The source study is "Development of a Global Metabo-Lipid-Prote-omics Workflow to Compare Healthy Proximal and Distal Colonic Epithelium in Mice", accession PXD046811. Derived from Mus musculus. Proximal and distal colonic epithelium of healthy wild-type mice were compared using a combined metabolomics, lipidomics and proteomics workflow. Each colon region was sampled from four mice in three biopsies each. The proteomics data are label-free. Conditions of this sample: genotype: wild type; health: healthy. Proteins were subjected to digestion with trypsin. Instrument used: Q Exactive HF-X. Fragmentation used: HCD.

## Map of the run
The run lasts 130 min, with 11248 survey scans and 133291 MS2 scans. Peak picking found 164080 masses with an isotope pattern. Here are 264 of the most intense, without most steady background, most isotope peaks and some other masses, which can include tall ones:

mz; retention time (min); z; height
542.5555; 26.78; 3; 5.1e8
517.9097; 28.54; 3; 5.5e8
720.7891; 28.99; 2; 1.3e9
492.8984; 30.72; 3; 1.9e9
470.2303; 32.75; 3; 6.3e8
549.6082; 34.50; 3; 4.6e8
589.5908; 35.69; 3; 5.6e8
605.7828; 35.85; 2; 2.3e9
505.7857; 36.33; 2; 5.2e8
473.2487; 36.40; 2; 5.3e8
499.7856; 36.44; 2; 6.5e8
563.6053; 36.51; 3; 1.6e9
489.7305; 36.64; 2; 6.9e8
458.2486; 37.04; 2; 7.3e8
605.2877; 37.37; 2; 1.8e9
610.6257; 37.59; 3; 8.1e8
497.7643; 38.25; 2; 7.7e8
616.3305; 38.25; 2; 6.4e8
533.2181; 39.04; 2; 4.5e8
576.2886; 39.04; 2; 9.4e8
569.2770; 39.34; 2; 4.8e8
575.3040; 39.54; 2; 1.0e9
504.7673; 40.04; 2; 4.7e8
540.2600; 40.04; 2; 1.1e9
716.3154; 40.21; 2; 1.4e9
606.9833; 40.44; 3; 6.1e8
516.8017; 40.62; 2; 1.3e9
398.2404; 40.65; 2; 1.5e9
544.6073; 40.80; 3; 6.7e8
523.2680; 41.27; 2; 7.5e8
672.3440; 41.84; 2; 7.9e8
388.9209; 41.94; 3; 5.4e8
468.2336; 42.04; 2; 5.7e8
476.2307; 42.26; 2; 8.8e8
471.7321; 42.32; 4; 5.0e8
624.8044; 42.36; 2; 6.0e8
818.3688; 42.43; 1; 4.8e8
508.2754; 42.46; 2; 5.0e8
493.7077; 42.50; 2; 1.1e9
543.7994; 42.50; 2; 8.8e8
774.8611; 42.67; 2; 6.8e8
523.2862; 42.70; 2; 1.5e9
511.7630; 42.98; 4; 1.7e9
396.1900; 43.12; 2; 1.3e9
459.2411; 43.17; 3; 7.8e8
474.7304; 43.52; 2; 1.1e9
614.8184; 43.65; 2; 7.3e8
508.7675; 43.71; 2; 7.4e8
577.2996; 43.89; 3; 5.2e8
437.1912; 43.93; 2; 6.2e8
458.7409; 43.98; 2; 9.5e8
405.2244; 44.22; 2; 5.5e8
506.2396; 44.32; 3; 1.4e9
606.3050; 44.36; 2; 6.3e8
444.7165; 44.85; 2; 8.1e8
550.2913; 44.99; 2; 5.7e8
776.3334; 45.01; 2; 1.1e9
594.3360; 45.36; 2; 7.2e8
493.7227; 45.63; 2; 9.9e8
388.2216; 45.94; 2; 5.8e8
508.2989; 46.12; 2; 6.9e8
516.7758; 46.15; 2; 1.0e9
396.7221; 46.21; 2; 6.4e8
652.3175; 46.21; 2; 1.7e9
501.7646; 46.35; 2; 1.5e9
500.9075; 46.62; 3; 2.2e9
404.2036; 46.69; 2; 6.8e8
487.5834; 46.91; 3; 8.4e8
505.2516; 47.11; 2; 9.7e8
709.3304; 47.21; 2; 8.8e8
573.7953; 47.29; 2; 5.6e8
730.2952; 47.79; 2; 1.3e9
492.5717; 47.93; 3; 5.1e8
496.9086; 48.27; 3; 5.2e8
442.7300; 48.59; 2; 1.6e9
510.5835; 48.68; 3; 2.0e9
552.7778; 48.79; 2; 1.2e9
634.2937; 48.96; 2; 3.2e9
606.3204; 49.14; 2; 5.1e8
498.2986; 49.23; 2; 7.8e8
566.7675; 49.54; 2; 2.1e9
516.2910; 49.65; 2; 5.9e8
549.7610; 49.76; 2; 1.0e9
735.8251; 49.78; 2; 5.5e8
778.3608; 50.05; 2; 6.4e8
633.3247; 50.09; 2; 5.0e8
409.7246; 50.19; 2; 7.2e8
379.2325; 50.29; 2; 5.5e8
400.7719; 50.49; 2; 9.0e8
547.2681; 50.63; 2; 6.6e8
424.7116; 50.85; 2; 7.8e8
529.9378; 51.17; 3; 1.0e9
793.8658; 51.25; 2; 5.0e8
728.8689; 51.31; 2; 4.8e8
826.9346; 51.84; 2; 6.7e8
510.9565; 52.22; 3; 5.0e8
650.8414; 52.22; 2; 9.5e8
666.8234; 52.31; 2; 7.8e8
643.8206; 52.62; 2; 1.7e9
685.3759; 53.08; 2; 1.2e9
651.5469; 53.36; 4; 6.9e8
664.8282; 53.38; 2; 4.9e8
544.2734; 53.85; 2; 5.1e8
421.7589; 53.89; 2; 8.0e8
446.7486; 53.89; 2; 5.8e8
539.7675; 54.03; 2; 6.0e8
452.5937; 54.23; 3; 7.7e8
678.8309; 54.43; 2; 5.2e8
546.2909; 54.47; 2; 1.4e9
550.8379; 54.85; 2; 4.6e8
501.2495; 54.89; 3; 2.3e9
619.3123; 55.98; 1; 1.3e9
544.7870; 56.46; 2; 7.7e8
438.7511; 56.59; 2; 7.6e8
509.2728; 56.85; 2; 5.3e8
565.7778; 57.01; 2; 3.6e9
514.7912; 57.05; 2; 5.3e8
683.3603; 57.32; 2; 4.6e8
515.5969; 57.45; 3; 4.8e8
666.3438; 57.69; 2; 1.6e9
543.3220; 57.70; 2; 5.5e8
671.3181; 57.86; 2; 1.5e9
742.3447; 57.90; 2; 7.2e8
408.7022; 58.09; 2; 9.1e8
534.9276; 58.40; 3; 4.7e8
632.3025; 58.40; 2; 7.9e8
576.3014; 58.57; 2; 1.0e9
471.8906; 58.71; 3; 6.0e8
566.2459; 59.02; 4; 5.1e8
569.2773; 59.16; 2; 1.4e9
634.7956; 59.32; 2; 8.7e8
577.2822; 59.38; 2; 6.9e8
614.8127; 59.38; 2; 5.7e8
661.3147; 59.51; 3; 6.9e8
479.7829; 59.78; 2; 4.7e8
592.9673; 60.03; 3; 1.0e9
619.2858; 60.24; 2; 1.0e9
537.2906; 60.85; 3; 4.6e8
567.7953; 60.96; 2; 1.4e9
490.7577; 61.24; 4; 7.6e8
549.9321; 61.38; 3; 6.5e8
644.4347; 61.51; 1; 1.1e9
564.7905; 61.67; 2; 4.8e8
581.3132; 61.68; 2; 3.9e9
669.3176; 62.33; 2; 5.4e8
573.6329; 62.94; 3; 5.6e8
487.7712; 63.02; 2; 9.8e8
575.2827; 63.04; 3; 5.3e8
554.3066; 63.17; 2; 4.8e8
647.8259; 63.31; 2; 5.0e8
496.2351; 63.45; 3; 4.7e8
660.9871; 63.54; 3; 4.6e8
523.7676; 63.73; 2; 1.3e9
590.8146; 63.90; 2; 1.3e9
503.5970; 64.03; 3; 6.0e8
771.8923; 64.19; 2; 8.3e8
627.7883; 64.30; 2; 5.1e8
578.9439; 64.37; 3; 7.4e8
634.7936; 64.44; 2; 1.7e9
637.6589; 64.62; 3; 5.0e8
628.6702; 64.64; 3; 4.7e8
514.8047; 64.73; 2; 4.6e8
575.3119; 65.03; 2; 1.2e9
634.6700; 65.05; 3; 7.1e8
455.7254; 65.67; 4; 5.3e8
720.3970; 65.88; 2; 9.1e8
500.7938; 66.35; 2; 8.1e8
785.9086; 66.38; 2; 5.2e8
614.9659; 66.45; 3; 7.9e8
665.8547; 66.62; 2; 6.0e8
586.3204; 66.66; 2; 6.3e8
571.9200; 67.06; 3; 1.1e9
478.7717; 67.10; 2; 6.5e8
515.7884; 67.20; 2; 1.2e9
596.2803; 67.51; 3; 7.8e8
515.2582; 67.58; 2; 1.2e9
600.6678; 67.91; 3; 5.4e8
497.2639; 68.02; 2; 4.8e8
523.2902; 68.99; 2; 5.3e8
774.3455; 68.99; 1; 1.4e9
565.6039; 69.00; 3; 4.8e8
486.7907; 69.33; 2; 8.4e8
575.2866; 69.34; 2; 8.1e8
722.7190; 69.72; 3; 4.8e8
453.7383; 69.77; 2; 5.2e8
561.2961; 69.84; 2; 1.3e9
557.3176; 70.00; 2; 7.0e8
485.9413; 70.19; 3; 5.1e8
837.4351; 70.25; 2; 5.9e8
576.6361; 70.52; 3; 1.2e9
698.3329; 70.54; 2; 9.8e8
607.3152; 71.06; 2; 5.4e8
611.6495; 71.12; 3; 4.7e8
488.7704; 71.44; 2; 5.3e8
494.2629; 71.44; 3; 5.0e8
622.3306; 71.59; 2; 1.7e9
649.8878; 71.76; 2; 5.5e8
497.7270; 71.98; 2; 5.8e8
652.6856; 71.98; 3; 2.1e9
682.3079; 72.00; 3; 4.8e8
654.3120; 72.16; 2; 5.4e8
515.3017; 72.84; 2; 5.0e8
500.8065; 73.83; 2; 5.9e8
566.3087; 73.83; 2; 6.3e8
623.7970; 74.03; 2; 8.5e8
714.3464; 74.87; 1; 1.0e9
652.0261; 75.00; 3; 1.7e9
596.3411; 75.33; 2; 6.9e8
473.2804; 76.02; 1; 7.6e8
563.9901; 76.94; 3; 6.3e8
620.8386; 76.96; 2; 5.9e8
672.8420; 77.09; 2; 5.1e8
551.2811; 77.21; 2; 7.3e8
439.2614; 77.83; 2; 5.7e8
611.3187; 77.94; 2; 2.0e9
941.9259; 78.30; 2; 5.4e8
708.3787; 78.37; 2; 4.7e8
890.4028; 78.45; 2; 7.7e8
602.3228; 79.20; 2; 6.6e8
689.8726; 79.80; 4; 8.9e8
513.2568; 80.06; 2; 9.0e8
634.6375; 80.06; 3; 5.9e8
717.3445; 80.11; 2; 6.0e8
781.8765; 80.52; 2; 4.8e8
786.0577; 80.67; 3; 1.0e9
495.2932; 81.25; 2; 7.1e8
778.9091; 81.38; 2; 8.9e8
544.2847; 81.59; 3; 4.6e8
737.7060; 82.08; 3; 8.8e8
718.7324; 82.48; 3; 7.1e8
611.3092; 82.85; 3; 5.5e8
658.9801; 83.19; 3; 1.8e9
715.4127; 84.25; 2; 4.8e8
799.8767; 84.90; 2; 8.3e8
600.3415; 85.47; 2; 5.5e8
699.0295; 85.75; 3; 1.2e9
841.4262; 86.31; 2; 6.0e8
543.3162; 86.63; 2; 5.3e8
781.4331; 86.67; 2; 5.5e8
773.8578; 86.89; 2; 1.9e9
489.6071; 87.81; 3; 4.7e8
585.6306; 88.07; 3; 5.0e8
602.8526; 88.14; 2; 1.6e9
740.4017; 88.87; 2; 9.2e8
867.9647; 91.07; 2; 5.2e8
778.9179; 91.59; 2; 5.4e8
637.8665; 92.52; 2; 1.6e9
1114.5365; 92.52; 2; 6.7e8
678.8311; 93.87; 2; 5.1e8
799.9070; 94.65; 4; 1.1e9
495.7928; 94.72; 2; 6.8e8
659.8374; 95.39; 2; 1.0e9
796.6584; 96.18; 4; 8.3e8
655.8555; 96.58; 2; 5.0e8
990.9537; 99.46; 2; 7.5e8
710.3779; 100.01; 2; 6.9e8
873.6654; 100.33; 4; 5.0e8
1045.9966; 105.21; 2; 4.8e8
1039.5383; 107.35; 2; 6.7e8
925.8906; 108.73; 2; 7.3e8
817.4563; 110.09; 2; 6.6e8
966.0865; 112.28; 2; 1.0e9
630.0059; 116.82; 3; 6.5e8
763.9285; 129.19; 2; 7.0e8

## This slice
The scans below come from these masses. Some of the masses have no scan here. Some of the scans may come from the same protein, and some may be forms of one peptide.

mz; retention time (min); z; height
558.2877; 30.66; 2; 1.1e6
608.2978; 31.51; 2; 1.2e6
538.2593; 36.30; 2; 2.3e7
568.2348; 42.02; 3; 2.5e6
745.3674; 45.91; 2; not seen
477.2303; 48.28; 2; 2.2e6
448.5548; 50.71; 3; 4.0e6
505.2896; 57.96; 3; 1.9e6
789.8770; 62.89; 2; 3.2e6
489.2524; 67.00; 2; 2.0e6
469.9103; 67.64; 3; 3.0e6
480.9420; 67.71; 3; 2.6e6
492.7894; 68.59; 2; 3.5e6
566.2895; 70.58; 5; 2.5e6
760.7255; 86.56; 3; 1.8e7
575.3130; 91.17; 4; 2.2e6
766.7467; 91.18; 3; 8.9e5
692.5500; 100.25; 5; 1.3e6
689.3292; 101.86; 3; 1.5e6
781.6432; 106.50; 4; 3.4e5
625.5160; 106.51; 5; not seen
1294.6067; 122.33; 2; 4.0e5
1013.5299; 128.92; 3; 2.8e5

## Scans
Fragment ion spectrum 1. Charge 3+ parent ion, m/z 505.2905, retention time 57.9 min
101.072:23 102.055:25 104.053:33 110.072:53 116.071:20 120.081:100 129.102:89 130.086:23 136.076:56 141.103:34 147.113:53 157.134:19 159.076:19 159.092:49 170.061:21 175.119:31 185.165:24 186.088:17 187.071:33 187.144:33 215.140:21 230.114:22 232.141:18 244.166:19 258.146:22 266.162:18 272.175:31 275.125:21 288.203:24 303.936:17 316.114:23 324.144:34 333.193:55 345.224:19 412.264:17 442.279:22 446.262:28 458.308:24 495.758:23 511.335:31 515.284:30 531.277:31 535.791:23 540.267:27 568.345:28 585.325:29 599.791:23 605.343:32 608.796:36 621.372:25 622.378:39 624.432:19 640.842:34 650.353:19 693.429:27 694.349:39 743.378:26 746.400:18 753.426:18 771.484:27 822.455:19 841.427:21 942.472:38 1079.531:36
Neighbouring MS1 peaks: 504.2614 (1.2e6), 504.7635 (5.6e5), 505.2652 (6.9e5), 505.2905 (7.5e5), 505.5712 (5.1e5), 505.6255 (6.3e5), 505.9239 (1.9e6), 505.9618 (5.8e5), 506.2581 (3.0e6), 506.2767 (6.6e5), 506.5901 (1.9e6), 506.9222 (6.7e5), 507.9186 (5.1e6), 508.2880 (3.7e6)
Peaks accounted for: y1 +K 147.113, y3 +HK 412.264, y4 +V 511.335, y6 +FI 771.484, b5 515.284, b5++ 258.146, b7 +PM 743.378, y1-H2O 129.102, y1-NH3 130.086, M immonium 104.053, H immonium 110.072, F immonium 120.081
Top hit: DGTKIPMFIVHKK (prob. 0.90)
From: Prolyl endopeptidase (Prep, Q9QUR6)
Probably co-isolated: ADEAYLIGR/2 at m/z 504.26, with y1 175.119, b2 187.071, y2 232.141, b3 316.114, y3 345.224, y4 458.308, y5 621.372

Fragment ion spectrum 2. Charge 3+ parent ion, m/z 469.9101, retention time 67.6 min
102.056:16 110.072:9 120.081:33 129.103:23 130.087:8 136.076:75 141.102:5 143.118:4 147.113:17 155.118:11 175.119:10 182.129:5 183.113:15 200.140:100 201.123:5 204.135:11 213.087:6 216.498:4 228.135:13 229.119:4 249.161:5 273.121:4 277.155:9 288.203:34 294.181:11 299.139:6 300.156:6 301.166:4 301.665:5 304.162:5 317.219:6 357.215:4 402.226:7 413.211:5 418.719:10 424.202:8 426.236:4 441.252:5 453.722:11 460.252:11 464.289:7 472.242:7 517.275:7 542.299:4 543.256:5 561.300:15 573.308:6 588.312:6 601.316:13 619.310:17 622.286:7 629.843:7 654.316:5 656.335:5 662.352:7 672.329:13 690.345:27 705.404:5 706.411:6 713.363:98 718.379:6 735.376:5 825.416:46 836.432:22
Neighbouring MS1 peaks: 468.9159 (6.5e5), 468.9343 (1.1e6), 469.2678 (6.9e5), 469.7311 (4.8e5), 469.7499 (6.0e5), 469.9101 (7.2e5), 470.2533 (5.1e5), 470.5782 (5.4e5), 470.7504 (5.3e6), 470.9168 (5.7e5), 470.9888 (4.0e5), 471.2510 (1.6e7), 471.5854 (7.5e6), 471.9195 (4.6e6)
Peaks accounted for: y1 +R 175.119, y2 +I 288.203, y4 +GD 460.252, y5 +T 561.300, y6 +E 690.345, b3 +KLD 357.215, b4 +D 472.242, b5 +F 619.310, b6 +V 718.379, y6-H2O 672.329, E immonium 102.056, F immonium 120.081
Top hit: KLDDFVETGDIR (prob. 0.99)
From: Lysosome membrane protein 2 (Scarb2, O35114)

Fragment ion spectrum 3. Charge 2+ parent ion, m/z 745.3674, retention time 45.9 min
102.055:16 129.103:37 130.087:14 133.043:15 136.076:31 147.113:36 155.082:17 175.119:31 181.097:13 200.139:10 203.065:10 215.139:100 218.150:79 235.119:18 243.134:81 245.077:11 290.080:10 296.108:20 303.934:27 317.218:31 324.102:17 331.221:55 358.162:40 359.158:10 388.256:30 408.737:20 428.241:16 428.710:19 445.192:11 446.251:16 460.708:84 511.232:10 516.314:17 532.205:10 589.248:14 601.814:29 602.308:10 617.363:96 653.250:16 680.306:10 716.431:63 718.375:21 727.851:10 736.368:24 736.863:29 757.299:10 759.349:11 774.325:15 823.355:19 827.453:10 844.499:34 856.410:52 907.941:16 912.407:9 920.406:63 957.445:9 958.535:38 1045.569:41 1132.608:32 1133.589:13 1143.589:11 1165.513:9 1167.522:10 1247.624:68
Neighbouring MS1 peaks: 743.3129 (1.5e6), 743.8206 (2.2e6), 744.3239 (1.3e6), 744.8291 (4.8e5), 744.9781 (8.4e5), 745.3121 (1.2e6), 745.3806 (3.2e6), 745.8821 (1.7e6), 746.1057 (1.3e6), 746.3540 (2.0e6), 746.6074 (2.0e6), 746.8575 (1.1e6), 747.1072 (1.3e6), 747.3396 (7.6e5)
Peaks accounted for: none made
Top hit: no peptide assigned

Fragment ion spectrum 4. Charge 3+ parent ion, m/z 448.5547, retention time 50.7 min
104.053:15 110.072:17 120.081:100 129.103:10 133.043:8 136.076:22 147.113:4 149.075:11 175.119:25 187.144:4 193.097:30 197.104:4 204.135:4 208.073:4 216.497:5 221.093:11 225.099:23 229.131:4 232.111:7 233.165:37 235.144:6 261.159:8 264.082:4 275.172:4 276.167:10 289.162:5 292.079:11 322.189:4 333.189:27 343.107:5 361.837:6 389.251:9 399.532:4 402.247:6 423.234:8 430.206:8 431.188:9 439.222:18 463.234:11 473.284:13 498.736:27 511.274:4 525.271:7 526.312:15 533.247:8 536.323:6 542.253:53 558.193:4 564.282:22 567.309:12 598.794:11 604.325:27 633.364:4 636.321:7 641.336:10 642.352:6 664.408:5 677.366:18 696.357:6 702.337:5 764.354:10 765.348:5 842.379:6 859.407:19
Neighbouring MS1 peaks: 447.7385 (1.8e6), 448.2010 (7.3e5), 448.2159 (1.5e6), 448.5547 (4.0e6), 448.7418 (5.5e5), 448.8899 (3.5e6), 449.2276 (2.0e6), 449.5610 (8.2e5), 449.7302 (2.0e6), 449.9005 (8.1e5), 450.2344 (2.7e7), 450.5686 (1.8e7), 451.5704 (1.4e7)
Peaks accounted for: y1 +R 175.119, y2 +T 276.167, y3 +I 389.251, y4 +H 526.312, y5 +D 641.336, y6 +W(diox) 859.407, y6++ 430.206, y7++ +H 498.736, y8++ +S 542.253, y8+++ 361.837, y9++ +L 598.794, y9+++ 399.532, b2 +FL 261.159, y6-NH3 842.379, y8-H2O++ 533.247, a2 233.165, internal SH-CO 197.104, internal SH 225.099, internal SHW(diox)D 558.193, H immonium 110.072, F immonium 120.081
Top hit: FLSHW(diox)DHITR (prob. 0.90)
From: Enoyl-CoA hydratase, mitochondrial (Echs1, Q8BH95)

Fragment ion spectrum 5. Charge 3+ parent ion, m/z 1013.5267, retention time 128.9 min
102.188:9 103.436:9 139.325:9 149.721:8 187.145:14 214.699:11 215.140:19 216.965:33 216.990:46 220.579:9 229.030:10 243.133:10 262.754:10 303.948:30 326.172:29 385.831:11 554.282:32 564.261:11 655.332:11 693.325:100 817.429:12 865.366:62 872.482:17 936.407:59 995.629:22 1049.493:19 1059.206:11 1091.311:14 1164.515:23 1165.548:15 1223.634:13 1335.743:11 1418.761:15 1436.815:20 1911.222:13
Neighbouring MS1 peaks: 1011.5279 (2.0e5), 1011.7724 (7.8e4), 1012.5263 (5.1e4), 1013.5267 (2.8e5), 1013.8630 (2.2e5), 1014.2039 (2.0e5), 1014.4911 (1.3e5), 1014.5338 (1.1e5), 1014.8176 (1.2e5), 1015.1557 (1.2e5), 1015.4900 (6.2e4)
Peaks accounted for: y5 693.325, y7 +GD 865.366, y8 +A 936.407, y9 +I 1049.493, y10 +D 1164.515, b2 +TL 215.140, b12 1335.743, b13 +T 1436.815, b13-H2O 1418.761, b16-H2O++ 872.482, a2 187.145, internal LE 243.133, internal PLD 326.172, internal PLDID 554.282
Top hit: TLLETLLVHSLDTPLDIDIAGDPEYER (prob. 0.90)
From: Protocadherin 1 (Pcdh1, Q8CFX3)

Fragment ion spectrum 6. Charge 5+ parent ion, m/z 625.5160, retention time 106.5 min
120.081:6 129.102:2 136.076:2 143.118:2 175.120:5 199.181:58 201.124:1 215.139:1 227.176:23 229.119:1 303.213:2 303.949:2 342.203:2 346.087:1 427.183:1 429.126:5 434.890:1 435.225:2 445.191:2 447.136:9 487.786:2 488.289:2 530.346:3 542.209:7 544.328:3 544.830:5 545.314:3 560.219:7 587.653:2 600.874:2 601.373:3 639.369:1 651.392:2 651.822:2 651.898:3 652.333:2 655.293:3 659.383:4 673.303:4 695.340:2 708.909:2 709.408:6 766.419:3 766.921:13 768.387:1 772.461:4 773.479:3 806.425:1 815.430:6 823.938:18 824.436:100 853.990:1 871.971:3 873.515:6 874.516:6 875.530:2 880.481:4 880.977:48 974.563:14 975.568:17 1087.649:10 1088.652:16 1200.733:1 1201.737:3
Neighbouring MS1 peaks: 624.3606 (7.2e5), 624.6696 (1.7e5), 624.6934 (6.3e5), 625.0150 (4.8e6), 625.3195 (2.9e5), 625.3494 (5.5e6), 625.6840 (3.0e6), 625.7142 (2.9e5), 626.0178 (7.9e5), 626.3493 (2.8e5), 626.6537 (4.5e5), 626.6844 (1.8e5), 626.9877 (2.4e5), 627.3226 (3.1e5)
Peaks accounted for: y11++ 651.822, y11+++ 434.890, y12++ +S 695.340, b2++ +KK 129.102, F immonium 120.081, Y immonium 136.076, y11+++ isotope 435.225
Top hit: KKDSEIFYQFTSFLSPGVIYHC(cam)DLTK (prob. 0.60)
From: Prolyl endopeptidase (Prep, Q9QUR6), if the peptide is right
Probably co-isolated: ILDDDTIITTLENLKR/3 at m/z 625.02, with y1 175.120, b2 227.176, y2 303.213, b3 342.203, y5 659.383, b6 673.303, y7 873.515, y8 974.563, y9 1087.649, y10 1200.733

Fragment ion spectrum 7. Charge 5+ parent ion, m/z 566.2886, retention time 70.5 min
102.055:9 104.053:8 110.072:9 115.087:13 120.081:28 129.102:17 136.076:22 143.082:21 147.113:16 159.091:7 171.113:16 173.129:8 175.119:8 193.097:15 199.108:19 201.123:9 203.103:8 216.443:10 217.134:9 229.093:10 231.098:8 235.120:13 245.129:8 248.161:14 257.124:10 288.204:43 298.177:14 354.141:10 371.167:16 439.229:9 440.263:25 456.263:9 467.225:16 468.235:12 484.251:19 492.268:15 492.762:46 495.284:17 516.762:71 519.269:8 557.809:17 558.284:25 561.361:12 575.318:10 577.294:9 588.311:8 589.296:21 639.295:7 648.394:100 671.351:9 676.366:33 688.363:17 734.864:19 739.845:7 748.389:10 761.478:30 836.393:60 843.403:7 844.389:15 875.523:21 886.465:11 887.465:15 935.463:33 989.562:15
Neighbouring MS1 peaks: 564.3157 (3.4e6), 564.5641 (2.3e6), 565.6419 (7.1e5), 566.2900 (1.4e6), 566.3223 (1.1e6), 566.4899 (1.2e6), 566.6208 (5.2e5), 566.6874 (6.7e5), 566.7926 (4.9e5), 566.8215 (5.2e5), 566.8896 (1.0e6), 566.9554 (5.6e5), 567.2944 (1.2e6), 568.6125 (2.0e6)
Peaks accounted for: y1 +R 175.119, y4 +PAP 440.263, y14++ 734.864, b2 +HP 235.120, b8++ 519.269, b11-H2O++ 671.351, E immonium 102.055, M immonium 104.053, H immonium 110.072, F immonium 120.081, W immonium 159.091
Top hit: HPFIEWARPPQPSGVDKANEMPAPR (prob. 0.60)
From: Sulfotransferase 1C2 (Sult1c2, Q9D939), if the peptide is right
Probably co-isolated: AANNISSLLTK/2 at m/z 566.32, with b2 143.082, y1 147.113, y2 248.161, b3 257.124, b4 371.167, b5 484.251, y5 561.361, y6 648.394, y7 761.478, y8 875.523, y9 989.562

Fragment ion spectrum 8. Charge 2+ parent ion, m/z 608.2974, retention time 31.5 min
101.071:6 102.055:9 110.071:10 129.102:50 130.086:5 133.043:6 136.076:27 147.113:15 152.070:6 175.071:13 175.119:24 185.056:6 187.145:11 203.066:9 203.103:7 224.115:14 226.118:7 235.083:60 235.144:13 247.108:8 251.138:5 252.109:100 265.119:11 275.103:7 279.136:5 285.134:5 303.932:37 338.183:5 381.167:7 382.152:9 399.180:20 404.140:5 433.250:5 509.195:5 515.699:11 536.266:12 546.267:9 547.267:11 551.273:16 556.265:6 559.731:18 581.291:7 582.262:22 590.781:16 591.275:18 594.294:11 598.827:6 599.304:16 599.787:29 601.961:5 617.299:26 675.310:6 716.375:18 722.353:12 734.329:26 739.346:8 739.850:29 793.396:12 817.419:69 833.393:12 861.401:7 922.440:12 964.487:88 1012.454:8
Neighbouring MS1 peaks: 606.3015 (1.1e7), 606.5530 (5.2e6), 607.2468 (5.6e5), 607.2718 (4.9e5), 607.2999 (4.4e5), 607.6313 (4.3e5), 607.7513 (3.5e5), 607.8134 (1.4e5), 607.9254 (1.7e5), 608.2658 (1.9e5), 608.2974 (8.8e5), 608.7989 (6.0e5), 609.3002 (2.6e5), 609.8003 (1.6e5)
Peaks accounted for: y1 +R 175.119, y4 +QNE 546.267, y5 +A 617.299, y6 +V 716.375, y7 +T 817.419, y8 +F 964.487, y9++ +H 551.273, b2 +NH 252.109, b3 +F 399.180, b5 +TV 599.304, b2-NH3 235.083, b3-H2O 381.167, b3-NH3 382.152, b5-H2O 581.291, b5-NH3 582.262, a2 224.115, parent-NH3++ 599.787, internal HF 285.134, Q immonium 101.071, E immonium 102.055, H immonium 110.071
Top hit: NHFTVAQNER (prob. 0.99)
From: Sulfotransferase 1C2 (Sult1c2, Q9D939)

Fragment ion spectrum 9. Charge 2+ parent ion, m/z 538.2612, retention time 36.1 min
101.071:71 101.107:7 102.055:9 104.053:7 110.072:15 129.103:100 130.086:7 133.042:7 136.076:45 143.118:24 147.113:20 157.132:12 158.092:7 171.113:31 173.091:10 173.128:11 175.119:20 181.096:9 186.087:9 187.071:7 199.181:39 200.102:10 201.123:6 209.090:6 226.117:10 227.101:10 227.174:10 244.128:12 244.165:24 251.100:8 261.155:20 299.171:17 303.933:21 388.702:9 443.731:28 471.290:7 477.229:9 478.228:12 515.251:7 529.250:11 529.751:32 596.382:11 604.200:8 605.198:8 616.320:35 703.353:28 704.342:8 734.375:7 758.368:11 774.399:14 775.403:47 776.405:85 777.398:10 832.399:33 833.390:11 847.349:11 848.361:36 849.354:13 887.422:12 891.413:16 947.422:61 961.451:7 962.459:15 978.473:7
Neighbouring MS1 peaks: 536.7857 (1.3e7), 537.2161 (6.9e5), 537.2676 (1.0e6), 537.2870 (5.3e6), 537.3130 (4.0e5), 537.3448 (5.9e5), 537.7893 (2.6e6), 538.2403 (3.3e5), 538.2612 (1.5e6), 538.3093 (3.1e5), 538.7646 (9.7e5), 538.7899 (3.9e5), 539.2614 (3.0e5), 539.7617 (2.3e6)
Peaks accounted for: y1 +R 175.119, y5 616.320, y6 +S 703.353, y7 +E 832.399, y8 +D 947.422, b2 +KD 244.128, y1-NH3 158.092, b2-H2O 226.117, b2-NH3 227.101, a1 101.107, parent-NH3++ 529.751, E immonium 102.055
Top hit: KDESPASWR (prob. 0.99)
From: Protein phosphatase 1 regulatory subunit 12A (Ppp1r12a, Q9DBR7)

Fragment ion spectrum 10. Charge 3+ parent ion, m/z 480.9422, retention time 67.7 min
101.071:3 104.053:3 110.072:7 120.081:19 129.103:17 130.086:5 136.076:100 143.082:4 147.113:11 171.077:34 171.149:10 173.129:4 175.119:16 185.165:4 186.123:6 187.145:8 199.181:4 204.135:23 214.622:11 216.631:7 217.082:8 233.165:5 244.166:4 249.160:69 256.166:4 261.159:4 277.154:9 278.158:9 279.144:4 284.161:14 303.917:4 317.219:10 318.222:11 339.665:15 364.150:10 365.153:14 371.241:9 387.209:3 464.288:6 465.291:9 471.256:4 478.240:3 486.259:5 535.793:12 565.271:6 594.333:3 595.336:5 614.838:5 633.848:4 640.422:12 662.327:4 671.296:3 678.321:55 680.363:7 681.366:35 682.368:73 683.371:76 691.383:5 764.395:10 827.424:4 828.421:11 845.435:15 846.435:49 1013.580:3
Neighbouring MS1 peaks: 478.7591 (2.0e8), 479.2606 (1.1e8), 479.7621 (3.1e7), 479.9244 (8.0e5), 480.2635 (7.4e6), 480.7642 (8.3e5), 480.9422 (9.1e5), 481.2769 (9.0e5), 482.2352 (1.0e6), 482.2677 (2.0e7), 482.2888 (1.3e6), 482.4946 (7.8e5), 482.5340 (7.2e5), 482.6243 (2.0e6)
Peaks accounted for: y1 +R 175.119, y3 +PV 371.241, y3++ 186.123, y6 +GLV 640.422, y9 +EML 1013.580, b3++ +RRD 214.622, b4++ +E 279.144, b8++ 486.259, b9++ +V 535.793, b11++ +PV 633.848, b5-NH3 671.296, M immonium 104.053
Top hit: RRDEMLGLVPVR (prob. 0.90)
From: DNA repair protein RAD50 (Rad50, P70388)

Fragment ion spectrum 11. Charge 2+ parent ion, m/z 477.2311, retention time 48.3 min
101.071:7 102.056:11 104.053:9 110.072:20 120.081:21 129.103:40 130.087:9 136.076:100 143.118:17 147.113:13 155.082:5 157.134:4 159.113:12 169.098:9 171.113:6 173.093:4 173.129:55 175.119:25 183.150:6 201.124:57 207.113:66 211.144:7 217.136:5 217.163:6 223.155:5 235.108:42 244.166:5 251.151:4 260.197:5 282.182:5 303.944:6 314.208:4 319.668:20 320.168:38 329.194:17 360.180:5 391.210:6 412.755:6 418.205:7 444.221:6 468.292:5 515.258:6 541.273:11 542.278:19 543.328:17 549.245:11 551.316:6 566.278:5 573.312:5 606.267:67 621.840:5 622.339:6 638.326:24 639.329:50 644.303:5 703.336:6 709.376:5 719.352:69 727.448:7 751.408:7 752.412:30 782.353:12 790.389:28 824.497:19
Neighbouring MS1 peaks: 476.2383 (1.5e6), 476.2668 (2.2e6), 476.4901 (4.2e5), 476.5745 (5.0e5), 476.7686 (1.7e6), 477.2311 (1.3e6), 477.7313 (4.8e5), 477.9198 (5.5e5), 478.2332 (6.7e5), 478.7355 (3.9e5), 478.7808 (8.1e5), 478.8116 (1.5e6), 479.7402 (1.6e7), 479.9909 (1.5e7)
Peaks accounted for: y1 +R 175.119, y3 +QD 418.205, y4 +M 549.245, y5 +G 606.267, y6 +L 719.352, y6++ 360.180, y7 +A 790.389, b2 +YA 235.108, a2 207.113, Q immonium 101.071, M immonium 104.053, Y immonium 136.076
Top hit: YALGMQDR (prob. 0.99)
From: Epithelial discoidin domain-containing receptor 1 (Ddr1, Q03146)
Probably co-isolated: TVLPPDGPR/2 at m/z 476.27, with b2 201.124, b3 314.208, y3 329.194, y4 444.221, y5 541.273, y6 638.326, y7 751.408

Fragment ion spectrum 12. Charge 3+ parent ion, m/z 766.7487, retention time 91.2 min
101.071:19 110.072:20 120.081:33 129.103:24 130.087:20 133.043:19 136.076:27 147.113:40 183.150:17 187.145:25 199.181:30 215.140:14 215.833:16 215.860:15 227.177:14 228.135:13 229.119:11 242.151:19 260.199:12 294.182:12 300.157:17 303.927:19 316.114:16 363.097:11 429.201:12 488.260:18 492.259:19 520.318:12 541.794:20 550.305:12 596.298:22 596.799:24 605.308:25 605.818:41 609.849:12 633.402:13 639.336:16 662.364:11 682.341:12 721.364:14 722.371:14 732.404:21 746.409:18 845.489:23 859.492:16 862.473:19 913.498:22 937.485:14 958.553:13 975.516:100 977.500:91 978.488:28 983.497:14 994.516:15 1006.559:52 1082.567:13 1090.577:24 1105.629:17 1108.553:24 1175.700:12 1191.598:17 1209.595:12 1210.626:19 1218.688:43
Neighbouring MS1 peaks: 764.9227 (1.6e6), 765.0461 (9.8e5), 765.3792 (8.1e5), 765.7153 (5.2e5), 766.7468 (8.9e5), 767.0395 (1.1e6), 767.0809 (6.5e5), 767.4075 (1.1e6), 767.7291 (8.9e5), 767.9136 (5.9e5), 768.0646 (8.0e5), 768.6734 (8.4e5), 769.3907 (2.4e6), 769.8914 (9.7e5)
Peaks accounted for: y1 +K 147.113, y2 +F 294.182, y9 975.516, y9++ 488.260, b9 983.497, b9++ 492.259, b10 +V 1082.567, b10++ 541.794, b11 +Q 1210.626, b11++ 605.818, b12++ +I 662.364, y1-H2O 129.103, y1-NH3 130.087, b19-NH3++ 994.516, internal GLE 300.157, Q immonium 101.071, H immonium 110.072, F immonium 120.081
Top hit: SKLNHNAAFVQIPIGLEGDFK (prob. 0.90)
From: Elongation factor G, mitochondrial (Gfm1, Q8K0D5)
Probably co-isolated: IITHPNFNGNTLDNDIM(ox)LIK/3 at m/z 767.07, with b2 227.177, y2 260.199, y4 520.318, y5 633.402, y7 862.473, b8 937.485, y8 977.500, y9 1090.577, b10 1108.553, b11 1209.595

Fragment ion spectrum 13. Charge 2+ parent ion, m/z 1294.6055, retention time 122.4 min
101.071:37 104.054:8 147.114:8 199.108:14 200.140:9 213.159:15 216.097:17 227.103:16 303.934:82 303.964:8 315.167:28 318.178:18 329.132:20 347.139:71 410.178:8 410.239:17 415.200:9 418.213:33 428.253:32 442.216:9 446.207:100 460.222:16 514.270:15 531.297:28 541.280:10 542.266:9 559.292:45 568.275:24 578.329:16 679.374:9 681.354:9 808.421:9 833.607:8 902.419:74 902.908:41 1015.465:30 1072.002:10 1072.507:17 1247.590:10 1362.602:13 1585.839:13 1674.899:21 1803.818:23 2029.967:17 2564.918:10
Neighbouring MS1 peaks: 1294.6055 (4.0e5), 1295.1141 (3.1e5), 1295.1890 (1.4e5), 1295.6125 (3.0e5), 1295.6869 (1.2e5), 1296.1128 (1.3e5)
Peaks accounted for: y1 +K 147.114, y3 +NG 318.178, y5 +FI 578.329, y6 +T 679.374, y7 +E 808.421, y10 +EYF 1247.590, y11 +D 1362.602, y15 1803.818, y15++ 902.419, y17++ +PE 1015.465, y18++ +L 1072.002, b3 +MSQ 347.139, b4 +V 446.207, b5 +L 559.292, b3-H2O 329.132, b5-H2O 541.280, b5-NH3 542.266, a4 418.213, a5 531.297, internal PE-CO 199.108, internal VL 213.159, internal SQ 216.097, internal PE 227.103, internal SQV 315.167, internal SQVL 428.253, Q immonium 101.071, M immonium 104.054, y18++ isotope 1072.507
Top hit: MSQVLPEPGTWDEYFETFINGK (prob. 0.99)
From: Sulfotransferase 1C2 (Sult1c2, Q9D939)

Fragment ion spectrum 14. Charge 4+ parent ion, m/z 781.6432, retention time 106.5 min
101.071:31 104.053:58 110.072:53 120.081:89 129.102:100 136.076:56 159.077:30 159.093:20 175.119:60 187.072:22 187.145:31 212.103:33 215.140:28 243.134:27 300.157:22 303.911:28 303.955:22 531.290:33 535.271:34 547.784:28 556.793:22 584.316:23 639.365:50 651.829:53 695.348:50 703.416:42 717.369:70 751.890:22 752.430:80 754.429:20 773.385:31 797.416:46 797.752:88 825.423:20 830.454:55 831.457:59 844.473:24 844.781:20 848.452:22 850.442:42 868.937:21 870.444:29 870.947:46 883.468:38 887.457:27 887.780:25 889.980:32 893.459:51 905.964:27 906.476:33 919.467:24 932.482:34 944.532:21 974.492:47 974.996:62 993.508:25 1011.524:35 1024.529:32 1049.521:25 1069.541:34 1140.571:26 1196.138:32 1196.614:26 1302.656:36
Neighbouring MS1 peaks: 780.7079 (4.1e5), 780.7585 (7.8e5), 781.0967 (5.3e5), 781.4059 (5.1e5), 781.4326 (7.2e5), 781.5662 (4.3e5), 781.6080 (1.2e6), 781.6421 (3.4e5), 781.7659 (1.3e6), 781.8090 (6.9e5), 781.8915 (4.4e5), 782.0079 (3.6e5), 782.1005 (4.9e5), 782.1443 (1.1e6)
Peaks accounted for: y8 1049.521, y11 +PGV 1302.656, y11++ 651.829, y12++ +S 695.348, y13++ +L 751.890, y14++ +F 825.423, y15++ +S 868.937, y16++ +T 919.467, b2++ +KK 129.102, b7 848.452, b8 +Y 1011.524, b7-H2O 830.454, b8-H2O 993.508, Q immonium 101.071, H immonium 110.072, F immonium 120.081, Y immonium 136.076
Top hit: KKDSEIFYQFTSFLSPGVIYHC(cam)DLTK (prob. 0.90)
From: Prolyl endopeptidase (Prep, Q9QUR6)
Probably co-isolated: DAIKPNLMQTLEGTPVFVHAGPFANIAHGNSSIIADR/5 at m/z 781.21, with y1 175.119, b2 187.072, b3 300.157, b7 752.430, b8 883.468, y9 932.482, y10 1069.541

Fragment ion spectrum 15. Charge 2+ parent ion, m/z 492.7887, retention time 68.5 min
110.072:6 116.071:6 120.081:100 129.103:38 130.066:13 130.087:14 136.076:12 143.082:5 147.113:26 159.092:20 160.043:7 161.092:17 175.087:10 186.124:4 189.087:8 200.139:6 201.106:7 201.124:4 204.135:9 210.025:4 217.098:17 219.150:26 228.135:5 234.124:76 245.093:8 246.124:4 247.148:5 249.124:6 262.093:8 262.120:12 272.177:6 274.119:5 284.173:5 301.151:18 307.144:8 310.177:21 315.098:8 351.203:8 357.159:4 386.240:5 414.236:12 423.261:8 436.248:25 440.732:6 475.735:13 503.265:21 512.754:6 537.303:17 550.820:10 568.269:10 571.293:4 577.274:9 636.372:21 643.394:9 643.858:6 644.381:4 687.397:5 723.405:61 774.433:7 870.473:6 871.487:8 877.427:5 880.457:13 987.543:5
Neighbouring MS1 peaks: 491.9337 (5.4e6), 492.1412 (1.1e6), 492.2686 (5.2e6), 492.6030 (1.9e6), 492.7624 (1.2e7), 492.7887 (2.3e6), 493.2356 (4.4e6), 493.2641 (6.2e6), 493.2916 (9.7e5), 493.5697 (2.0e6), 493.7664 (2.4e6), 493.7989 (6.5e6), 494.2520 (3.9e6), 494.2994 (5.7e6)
Peaks accounted for: y1 +K 147.113, y2 +H 284.173, y5 +FIV 643.394, y6 +M 774.433, y7 +P 871.487, y7++ 436.248, y1-H2O 129.103, y1-NH3 130.087, H immonium 110.072, F immonium 120.081
Top hit: IPMFIVHK (prob. 0.99)
From: Prolyl endopeptidase (Prep, Q9QUR6)
Probably co-isolated: NFSVNLYK/2 at m/z 492.76, with b2 262.120, y2 310.177, y3 423.261, y4 537.303, y5 636.372, y6 723.405, y7 870.473

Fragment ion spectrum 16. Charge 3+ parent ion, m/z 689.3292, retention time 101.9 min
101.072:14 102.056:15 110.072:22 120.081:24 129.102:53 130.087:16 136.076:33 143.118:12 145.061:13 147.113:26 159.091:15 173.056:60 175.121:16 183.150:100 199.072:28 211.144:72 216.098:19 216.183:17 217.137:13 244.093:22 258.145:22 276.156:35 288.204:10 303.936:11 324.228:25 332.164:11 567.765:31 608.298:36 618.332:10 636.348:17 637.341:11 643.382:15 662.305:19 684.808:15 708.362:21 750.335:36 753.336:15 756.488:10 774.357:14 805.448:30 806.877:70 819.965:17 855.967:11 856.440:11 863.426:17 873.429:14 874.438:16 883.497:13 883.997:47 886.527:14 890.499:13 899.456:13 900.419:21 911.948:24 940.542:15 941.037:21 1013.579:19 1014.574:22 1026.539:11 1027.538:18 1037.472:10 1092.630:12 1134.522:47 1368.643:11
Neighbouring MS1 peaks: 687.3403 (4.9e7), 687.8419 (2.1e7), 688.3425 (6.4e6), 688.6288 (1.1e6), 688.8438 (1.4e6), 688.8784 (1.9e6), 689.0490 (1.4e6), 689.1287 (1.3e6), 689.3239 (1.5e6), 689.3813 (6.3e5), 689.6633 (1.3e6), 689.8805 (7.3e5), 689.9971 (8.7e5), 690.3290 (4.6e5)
Peaks accounted for: y1 +K 147.113, y2 +E 276.156, y6 753.336, y7 +F 900.419, y8 +H 1037.472, y9 +P 1134.522, y9++ 567.765, y11++ +SF 684.808, y12++ +M 750.335, y13++ +I 806.877, y14++ +I 863.426, y15++ +P 911.948, y15+++ 608.298, b2 +N(deam)G 173.056, b3 +A 244.093, y1-H2O 129.102, y1-NH3 130.087, y2-H2O 258.145, a2 145.061, a3 216.098, internal PII 324.228, internal IMS 332.164, Q immonium 101.072, E immonium 102.056, H immonium 110.072, F immonium 120.081, Y immonium 136.076
Top hit: N(deam)GAPIIMSFPHFYQADEK (prob. 0.98)
From: Lysosome membrane protein 2 (Scarb2, O35114)

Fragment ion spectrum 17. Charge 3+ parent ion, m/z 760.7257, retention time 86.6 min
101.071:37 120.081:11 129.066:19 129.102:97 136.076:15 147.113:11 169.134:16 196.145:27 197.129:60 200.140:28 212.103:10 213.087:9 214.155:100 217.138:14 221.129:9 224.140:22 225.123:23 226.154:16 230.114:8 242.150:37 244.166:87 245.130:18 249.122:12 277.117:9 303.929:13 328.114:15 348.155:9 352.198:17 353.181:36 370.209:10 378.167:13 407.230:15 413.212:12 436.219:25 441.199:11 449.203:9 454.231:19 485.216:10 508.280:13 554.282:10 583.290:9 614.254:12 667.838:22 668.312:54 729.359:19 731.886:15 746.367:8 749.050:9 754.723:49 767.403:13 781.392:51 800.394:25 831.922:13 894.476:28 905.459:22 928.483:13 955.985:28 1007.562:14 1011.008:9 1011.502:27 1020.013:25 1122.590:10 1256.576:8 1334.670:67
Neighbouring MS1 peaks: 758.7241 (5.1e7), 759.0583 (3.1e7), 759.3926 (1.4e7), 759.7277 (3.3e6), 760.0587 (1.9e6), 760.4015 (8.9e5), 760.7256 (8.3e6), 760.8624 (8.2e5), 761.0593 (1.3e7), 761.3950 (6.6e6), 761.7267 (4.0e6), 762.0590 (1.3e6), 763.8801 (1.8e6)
Peaks accounted for: y1 +K 147.113, y2 +P 244.166, y3 +Y 407.230, y4 +T 508.280, y5 +C(cam) 668.312, y6 +I 781.392, y7 +L 894.476, y8 +L 1007.562, y9 +D 1122.590, y11 +PD 1334.670, y11++ 667.838, y12++ +K 731.886, y13++ +A 767.403, y14++ +E 831.922, y15++ +F 905.459, y16++ +T 955.985, y17++ +Q 1020.013, b2 +QI 242.150, b3 +Q 370.209, y1-H2O 129.102, y2-H2O 226.154, y17-H2O++ 1011.008, y17-NH3++ 1011.502, b2-H2O 224.140, b2-NH3 225.123, b3-H2O 352.198, b3-NH3 353.181, b4-NH3 454.231, b6-H2O 729.359, b7-H2O 800.394, b8-H2O 928.483, b11-NH3 1256.576, a1 101.071, a2 214.155, parent-H2O+++ 754.723, internal AK 200.140, internal QT-H2O 212.103, internal PD 213.087, internal TF-CO 221.129, internal QT 230.114, internal TF 249.122, internal FE 277.117, internal PDD 328.114, internal FEA 348.155, internal TFE 378.167, internal PDDL 441.199, internal TFEA 449.203, internal PDDLL 554.282, F immonium 120.081, Y immonium 136.076
Top hit: QIQTFEAKPDDLLIC(cam)TYPK (prob. 0.99)
From: Sulfotransferase 1C2 (Sult1c2, Q9D939)

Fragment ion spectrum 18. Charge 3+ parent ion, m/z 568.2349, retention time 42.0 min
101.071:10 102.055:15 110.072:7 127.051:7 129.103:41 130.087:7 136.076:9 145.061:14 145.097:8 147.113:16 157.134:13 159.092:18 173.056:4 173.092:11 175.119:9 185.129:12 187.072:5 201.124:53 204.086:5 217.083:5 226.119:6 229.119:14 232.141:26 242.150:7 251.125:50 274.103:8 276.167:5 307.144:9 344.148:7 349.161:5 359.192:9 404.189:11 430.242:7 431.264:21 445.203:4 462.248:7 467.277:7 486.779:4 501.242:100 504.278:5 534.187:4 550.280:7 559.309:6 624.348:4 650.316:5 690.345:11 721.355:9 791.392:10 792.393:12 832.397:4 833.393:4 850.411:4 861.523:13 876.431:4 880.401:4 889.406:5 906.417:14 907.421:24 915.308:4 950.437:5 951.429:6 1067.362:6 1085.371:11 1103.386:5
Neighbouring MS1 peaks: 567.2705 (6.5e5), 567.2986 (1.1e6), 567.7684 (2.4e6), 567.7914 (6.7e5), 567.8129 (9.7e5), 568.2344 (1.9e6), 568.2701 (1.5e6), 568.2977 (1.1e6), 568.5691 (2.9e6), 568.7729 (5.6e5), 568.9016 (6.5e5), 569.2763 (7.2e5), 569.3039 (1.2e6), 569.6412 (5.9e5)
Peaks accounted for: y1 +R 175.119, y2 +G 232.141, y4 +GD 404.189, y5 +P 501.242, y5++ 251.125, b2 +GD 173.056, b8 915.308, b10 +ST 1103.386, b10-H2O 1085.371, a2 145.061, H immonium 110.072, W immonium 159.092
Top hit: GDWDSHGC(cam)STVPGDGR (prob. 0.90)
From: Adhesion G protein-coupled receptor G3 (Adgrg3, Q8R0T6)

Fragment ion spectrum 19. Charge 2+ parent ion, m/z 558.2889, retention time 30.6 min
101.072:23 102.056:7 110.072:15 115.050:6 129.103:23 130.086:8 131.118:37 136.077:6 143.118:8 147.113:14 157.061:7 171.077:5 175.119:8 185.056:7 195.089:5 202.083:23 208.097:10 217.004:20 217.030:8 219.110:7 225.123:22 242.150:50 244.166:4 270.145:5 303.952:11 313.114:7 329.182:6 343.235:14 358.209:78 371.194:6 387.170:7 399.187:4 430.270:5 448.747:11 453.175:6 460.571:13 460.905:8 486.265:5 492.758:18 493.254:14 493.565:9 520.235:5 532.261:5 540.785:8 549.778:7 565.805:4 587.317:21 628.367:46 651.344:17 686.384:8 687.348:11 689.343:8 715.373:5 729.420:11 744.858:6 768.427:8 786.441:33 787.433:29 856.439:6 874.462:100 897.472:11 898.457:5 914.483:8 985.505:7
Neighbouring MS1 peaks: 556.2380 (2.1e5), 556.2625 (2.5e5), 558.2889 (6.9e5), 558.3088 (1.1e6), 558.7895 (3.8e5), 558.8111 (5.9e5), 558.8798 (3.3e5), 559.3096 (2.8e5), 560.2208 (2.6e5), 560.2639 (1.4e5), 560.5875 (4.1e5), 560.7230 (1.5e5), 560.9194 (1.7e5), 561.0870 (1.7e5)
Peaks accounted for: y1 +K 147.113, y3 +PV 343.235, y4 +S 430.270, y6 +PT 628.367, y7 +T 729.420, y8 +G 786.441, y9 +Q 914.483, b2 +SN 202.083, b4 +QG 387.170, y1-H2O 129.103, y1-NH3 130.086, y8-H2O 768.427, y9-NH3 897.472, y9-H2O++ 448.747, b2-NH3 185.056, b3-NH3 313.114, parent-NH3++ 549.778, Q immonium 101.072
Top hit: SNQGTPTSPVK (prob. 0.99)
From: Protein phosphatase 1 regulatory subunit 12A (Ppp1r12a, Q9DBR7)

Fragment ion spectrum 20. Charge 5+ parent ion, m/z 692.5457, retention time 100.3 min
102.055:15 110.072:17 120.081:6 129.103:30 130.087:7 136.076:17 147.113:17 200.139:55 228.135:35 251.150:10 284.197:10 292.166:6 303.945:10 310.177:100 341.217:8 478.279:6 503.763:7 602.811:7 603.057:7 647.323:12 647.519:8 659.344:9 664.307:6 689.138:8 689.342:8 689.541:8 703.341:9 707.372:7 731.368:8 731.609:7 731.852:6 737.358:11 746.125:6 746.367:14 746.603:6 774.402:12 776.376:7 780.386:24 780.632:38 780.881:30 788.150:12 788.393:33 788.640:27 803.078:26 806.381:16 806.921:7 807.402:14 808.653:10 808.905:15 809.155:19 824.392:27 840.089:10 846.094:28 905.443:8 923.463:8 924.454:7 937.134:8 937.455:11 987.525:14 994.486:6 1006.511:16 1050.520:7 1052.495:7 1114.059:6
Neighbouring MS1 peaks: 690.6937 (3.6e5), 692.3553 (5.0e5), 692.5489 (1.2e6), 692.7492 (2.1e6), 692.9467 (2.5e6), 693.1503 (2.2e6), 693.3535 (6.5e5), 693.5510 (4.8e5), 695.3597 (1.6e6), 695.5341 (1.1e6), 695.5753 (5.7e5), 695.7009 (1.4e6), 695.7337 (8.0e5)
Peaks accounted for: y1 +K 147.113, y2 +Y 310.177, y8 1006.511, y8++ 503.763, y12++ 806.921, y16+++ 707.372, y19+++ +SAE 803.078, y20+++ +E 846.094, y25+++ 994.486, b2 +NI 228.135, b3 +I 341.217, b4 +H 478.279, b7 +GSD 737.358, b8 +S 824.392, b9 +V 923.463, b10 +E 1052.495, b27+++ 1050.520, y1-H2O 129.103, y1-NH3 130.087, y2-H2O 292.166, b8-H2O 806.381, b9-H2O 905.443, a2 200.139, parent-NH3^5 689.138, internal IH 251.150, E immonium 102.055, H immonium 110.072, F immonium 120.081, Y immonium 136.076, parent-NH3^5 isotope 689.342, parent-NH3^5 2nd isotope 689.541
Top hit: NIIHGSDSVESAEKEIHLW(diox)FKPEELIDYK (prob. 0.35)
From: Nucleoside diphosphate kinase (Nme1nme2, E9PZF0), if the peptide is right

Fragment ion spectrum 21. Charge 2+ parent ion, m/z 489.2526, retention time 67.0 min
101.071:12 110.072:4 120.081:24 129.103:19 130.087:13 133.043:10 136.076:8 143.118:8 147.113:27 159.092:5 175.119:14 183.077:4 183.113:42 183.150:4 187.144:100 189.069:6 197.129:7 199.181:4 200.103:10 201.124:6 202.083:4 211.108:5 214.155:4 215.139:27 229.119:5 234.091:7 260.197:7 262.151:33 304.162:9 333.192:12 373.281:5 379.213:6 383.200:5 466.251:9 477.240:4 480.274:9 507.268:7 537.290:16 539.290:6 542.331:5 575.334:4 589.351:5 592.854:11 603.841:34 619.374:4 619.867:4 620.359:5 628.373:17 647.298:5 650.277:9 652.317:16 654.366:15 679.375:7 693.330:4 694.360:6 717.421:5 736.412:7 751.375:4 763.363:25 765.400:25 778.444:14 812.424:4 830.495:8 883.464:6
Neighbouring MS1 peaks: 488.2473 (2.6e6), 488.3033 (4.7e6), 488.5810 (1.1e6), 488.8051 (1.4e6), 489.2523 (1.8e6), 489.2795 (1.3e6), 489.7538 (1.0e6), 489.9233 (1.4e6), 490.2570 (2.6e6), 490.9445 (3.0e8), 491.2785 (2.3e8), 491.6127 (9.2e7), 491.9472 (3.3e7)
Peaks accounted for: y1 +K 147.113, y2 +W 333.192, y5 +SDD 650.277, y6 +L 763.363, b2 +TI 215.139, y1-H2O 129.103, y1-NH3 130.087, b2-H2O 197.129, a2 187.144, W immonium 159.092
Top hit: TILSDDWK (prob. 0.99)
From: Contactin-1 (Cntn1, P12960)

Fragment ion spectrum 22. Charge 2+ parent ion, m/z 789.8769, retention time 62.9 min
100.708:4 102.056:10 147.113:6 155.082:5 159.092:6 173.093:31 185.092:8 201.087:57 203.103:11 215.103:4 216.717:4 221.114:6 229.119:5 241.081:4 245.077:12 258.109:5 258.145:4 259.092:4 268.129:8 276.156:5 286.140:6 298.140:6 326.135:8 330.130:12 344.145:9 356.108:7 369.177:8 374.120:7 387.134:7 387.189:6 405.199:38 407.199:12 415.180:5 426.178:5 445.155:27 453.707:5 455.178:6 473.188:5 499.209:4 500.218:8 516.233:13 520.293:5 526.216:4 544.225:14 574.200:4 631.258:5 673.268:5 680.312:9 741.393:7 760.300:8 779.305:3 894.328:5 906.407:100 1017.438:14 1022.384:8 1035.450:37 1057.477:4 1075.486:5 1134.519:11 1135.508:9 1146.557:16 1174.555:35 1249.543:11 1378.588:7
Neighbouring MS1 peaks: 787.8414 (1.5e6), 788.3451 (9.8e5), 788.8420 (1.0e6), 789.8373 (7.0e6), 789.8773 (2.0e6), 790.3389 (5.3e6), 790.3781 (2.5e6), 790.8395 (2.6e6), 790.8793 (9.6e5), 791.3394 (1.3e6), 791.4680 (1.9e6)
Peaks accounted for: y2 +TT 221.114, y4 +PS 405.199, b6 741.393, b9 +SC(cam)S 1075.486, b10 +V 1174.555, y1-H2O 102.056, y2-H2O 203.103, y4-H2O 387.189, b9-H2O 1057.477, a10 1146.557
Top hit: RQDDLISC(cam)SVPSTT (prob. 0.75)
From: Protein phosphatase 1 regulatory subunit 12A (Ppp1r12a, Q9DBR7), if the peptide is right

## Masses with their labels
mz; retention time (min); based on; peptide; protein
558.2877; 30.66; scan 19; SNQGTPTSPVK; Ppp1r12a
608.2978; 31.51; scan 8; NHFTVAQNER; Sult1c2
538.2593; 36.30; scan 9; KDESPASWR; Ppp1r12a
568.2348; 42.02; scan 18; GDWDSHGC(cam)STVPGDGR; Adgrg3
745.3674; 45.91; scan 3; not assigned; -
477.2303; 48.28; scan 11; YALGMQDR; Ddr1
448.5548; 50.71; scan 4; FLSHW(diox)DHITR; Echs1
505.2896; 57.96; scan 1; DGTKIPMFIVHKK; Prep
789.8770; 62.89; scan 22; RQDDLISC(cam)SVPSTT (uncertain); Ppp1r12a, if the peptide is right
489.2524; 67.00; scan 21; TILSDDWK; Cntn1
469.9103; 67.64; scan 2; KLDDFVETGDIR; Scarb2
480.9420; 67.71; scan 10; RRDEMLGLVPVR; Rad50
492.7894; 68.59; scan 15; IPMFIVHK; Prep
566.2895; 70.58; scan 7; HPFIEWARPPQPSGVDKANEMPAPR (uncertain); Sult1c2, if the peptide is right
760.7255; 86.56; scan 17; QIQTFEAKPDDLLIC(cam)TYPK; Sult1c2
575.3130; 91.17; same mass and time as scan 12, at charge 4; SKLNHNAAFVQIPIGLEGDFK; Gfm1
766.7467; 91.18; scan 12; SKLNHNAAFVQIPIGLEGDFK; Gfm1
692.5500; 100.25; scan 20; NIIHGSDSVESAEKEIHLW(diox)FKPEELIDYK (only a guess); Nme1nme2, if the peptide is right
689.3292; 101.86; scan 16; N(deam)GAPIIMSFPHFYQADEK; Scarb2
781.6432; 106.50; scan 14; KKDSEIFYQFTSFLSPGVIYHC(cam)DLTK; Prep
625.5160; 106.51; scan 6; KKDSEIFYQFTSFLSPGVIYHC(cam)DLTK (uncertain); Prep, if the peptide is right
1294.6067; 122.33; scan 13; MSQVLPEPGTWDEYFETFINGK; Sult1c2
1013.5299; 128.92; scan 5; TLLETLLVHSLDTPLDIDIAGDPEYER; Pcdh1

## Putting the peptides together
- Scans 1, 14 and 15: 3 peptides of Prolyl endopeptidase (Prep, Q9QUR6). These scans cover residues 389-414 and 446-458 of its 710 residues. Scan 6 may belong here too.
- Scans 2 and 16: 2 peptides of Lysosome membrane protein 2 (Scarb2, O35114). These scans cover residues 331-348 and 391-402 of its 478 residues.
- Scans 8, 13 and 17: 3 peptides of Sulfotransferase 1C2 (Sult1c2, Q9D939). These scans cover residues 31-49, 146-167 and 267-276 of its 296 residues. Scan 7 may belong here too.
- Scans 9 and 19: 2 peptides of Protein phosphatase 1 regulatory subunit 12A (Ppp1r12a, Q9DBR7). These scans cover residues 402-412 and 429-437 of its 1029 residues. Scan 22 may belong here too.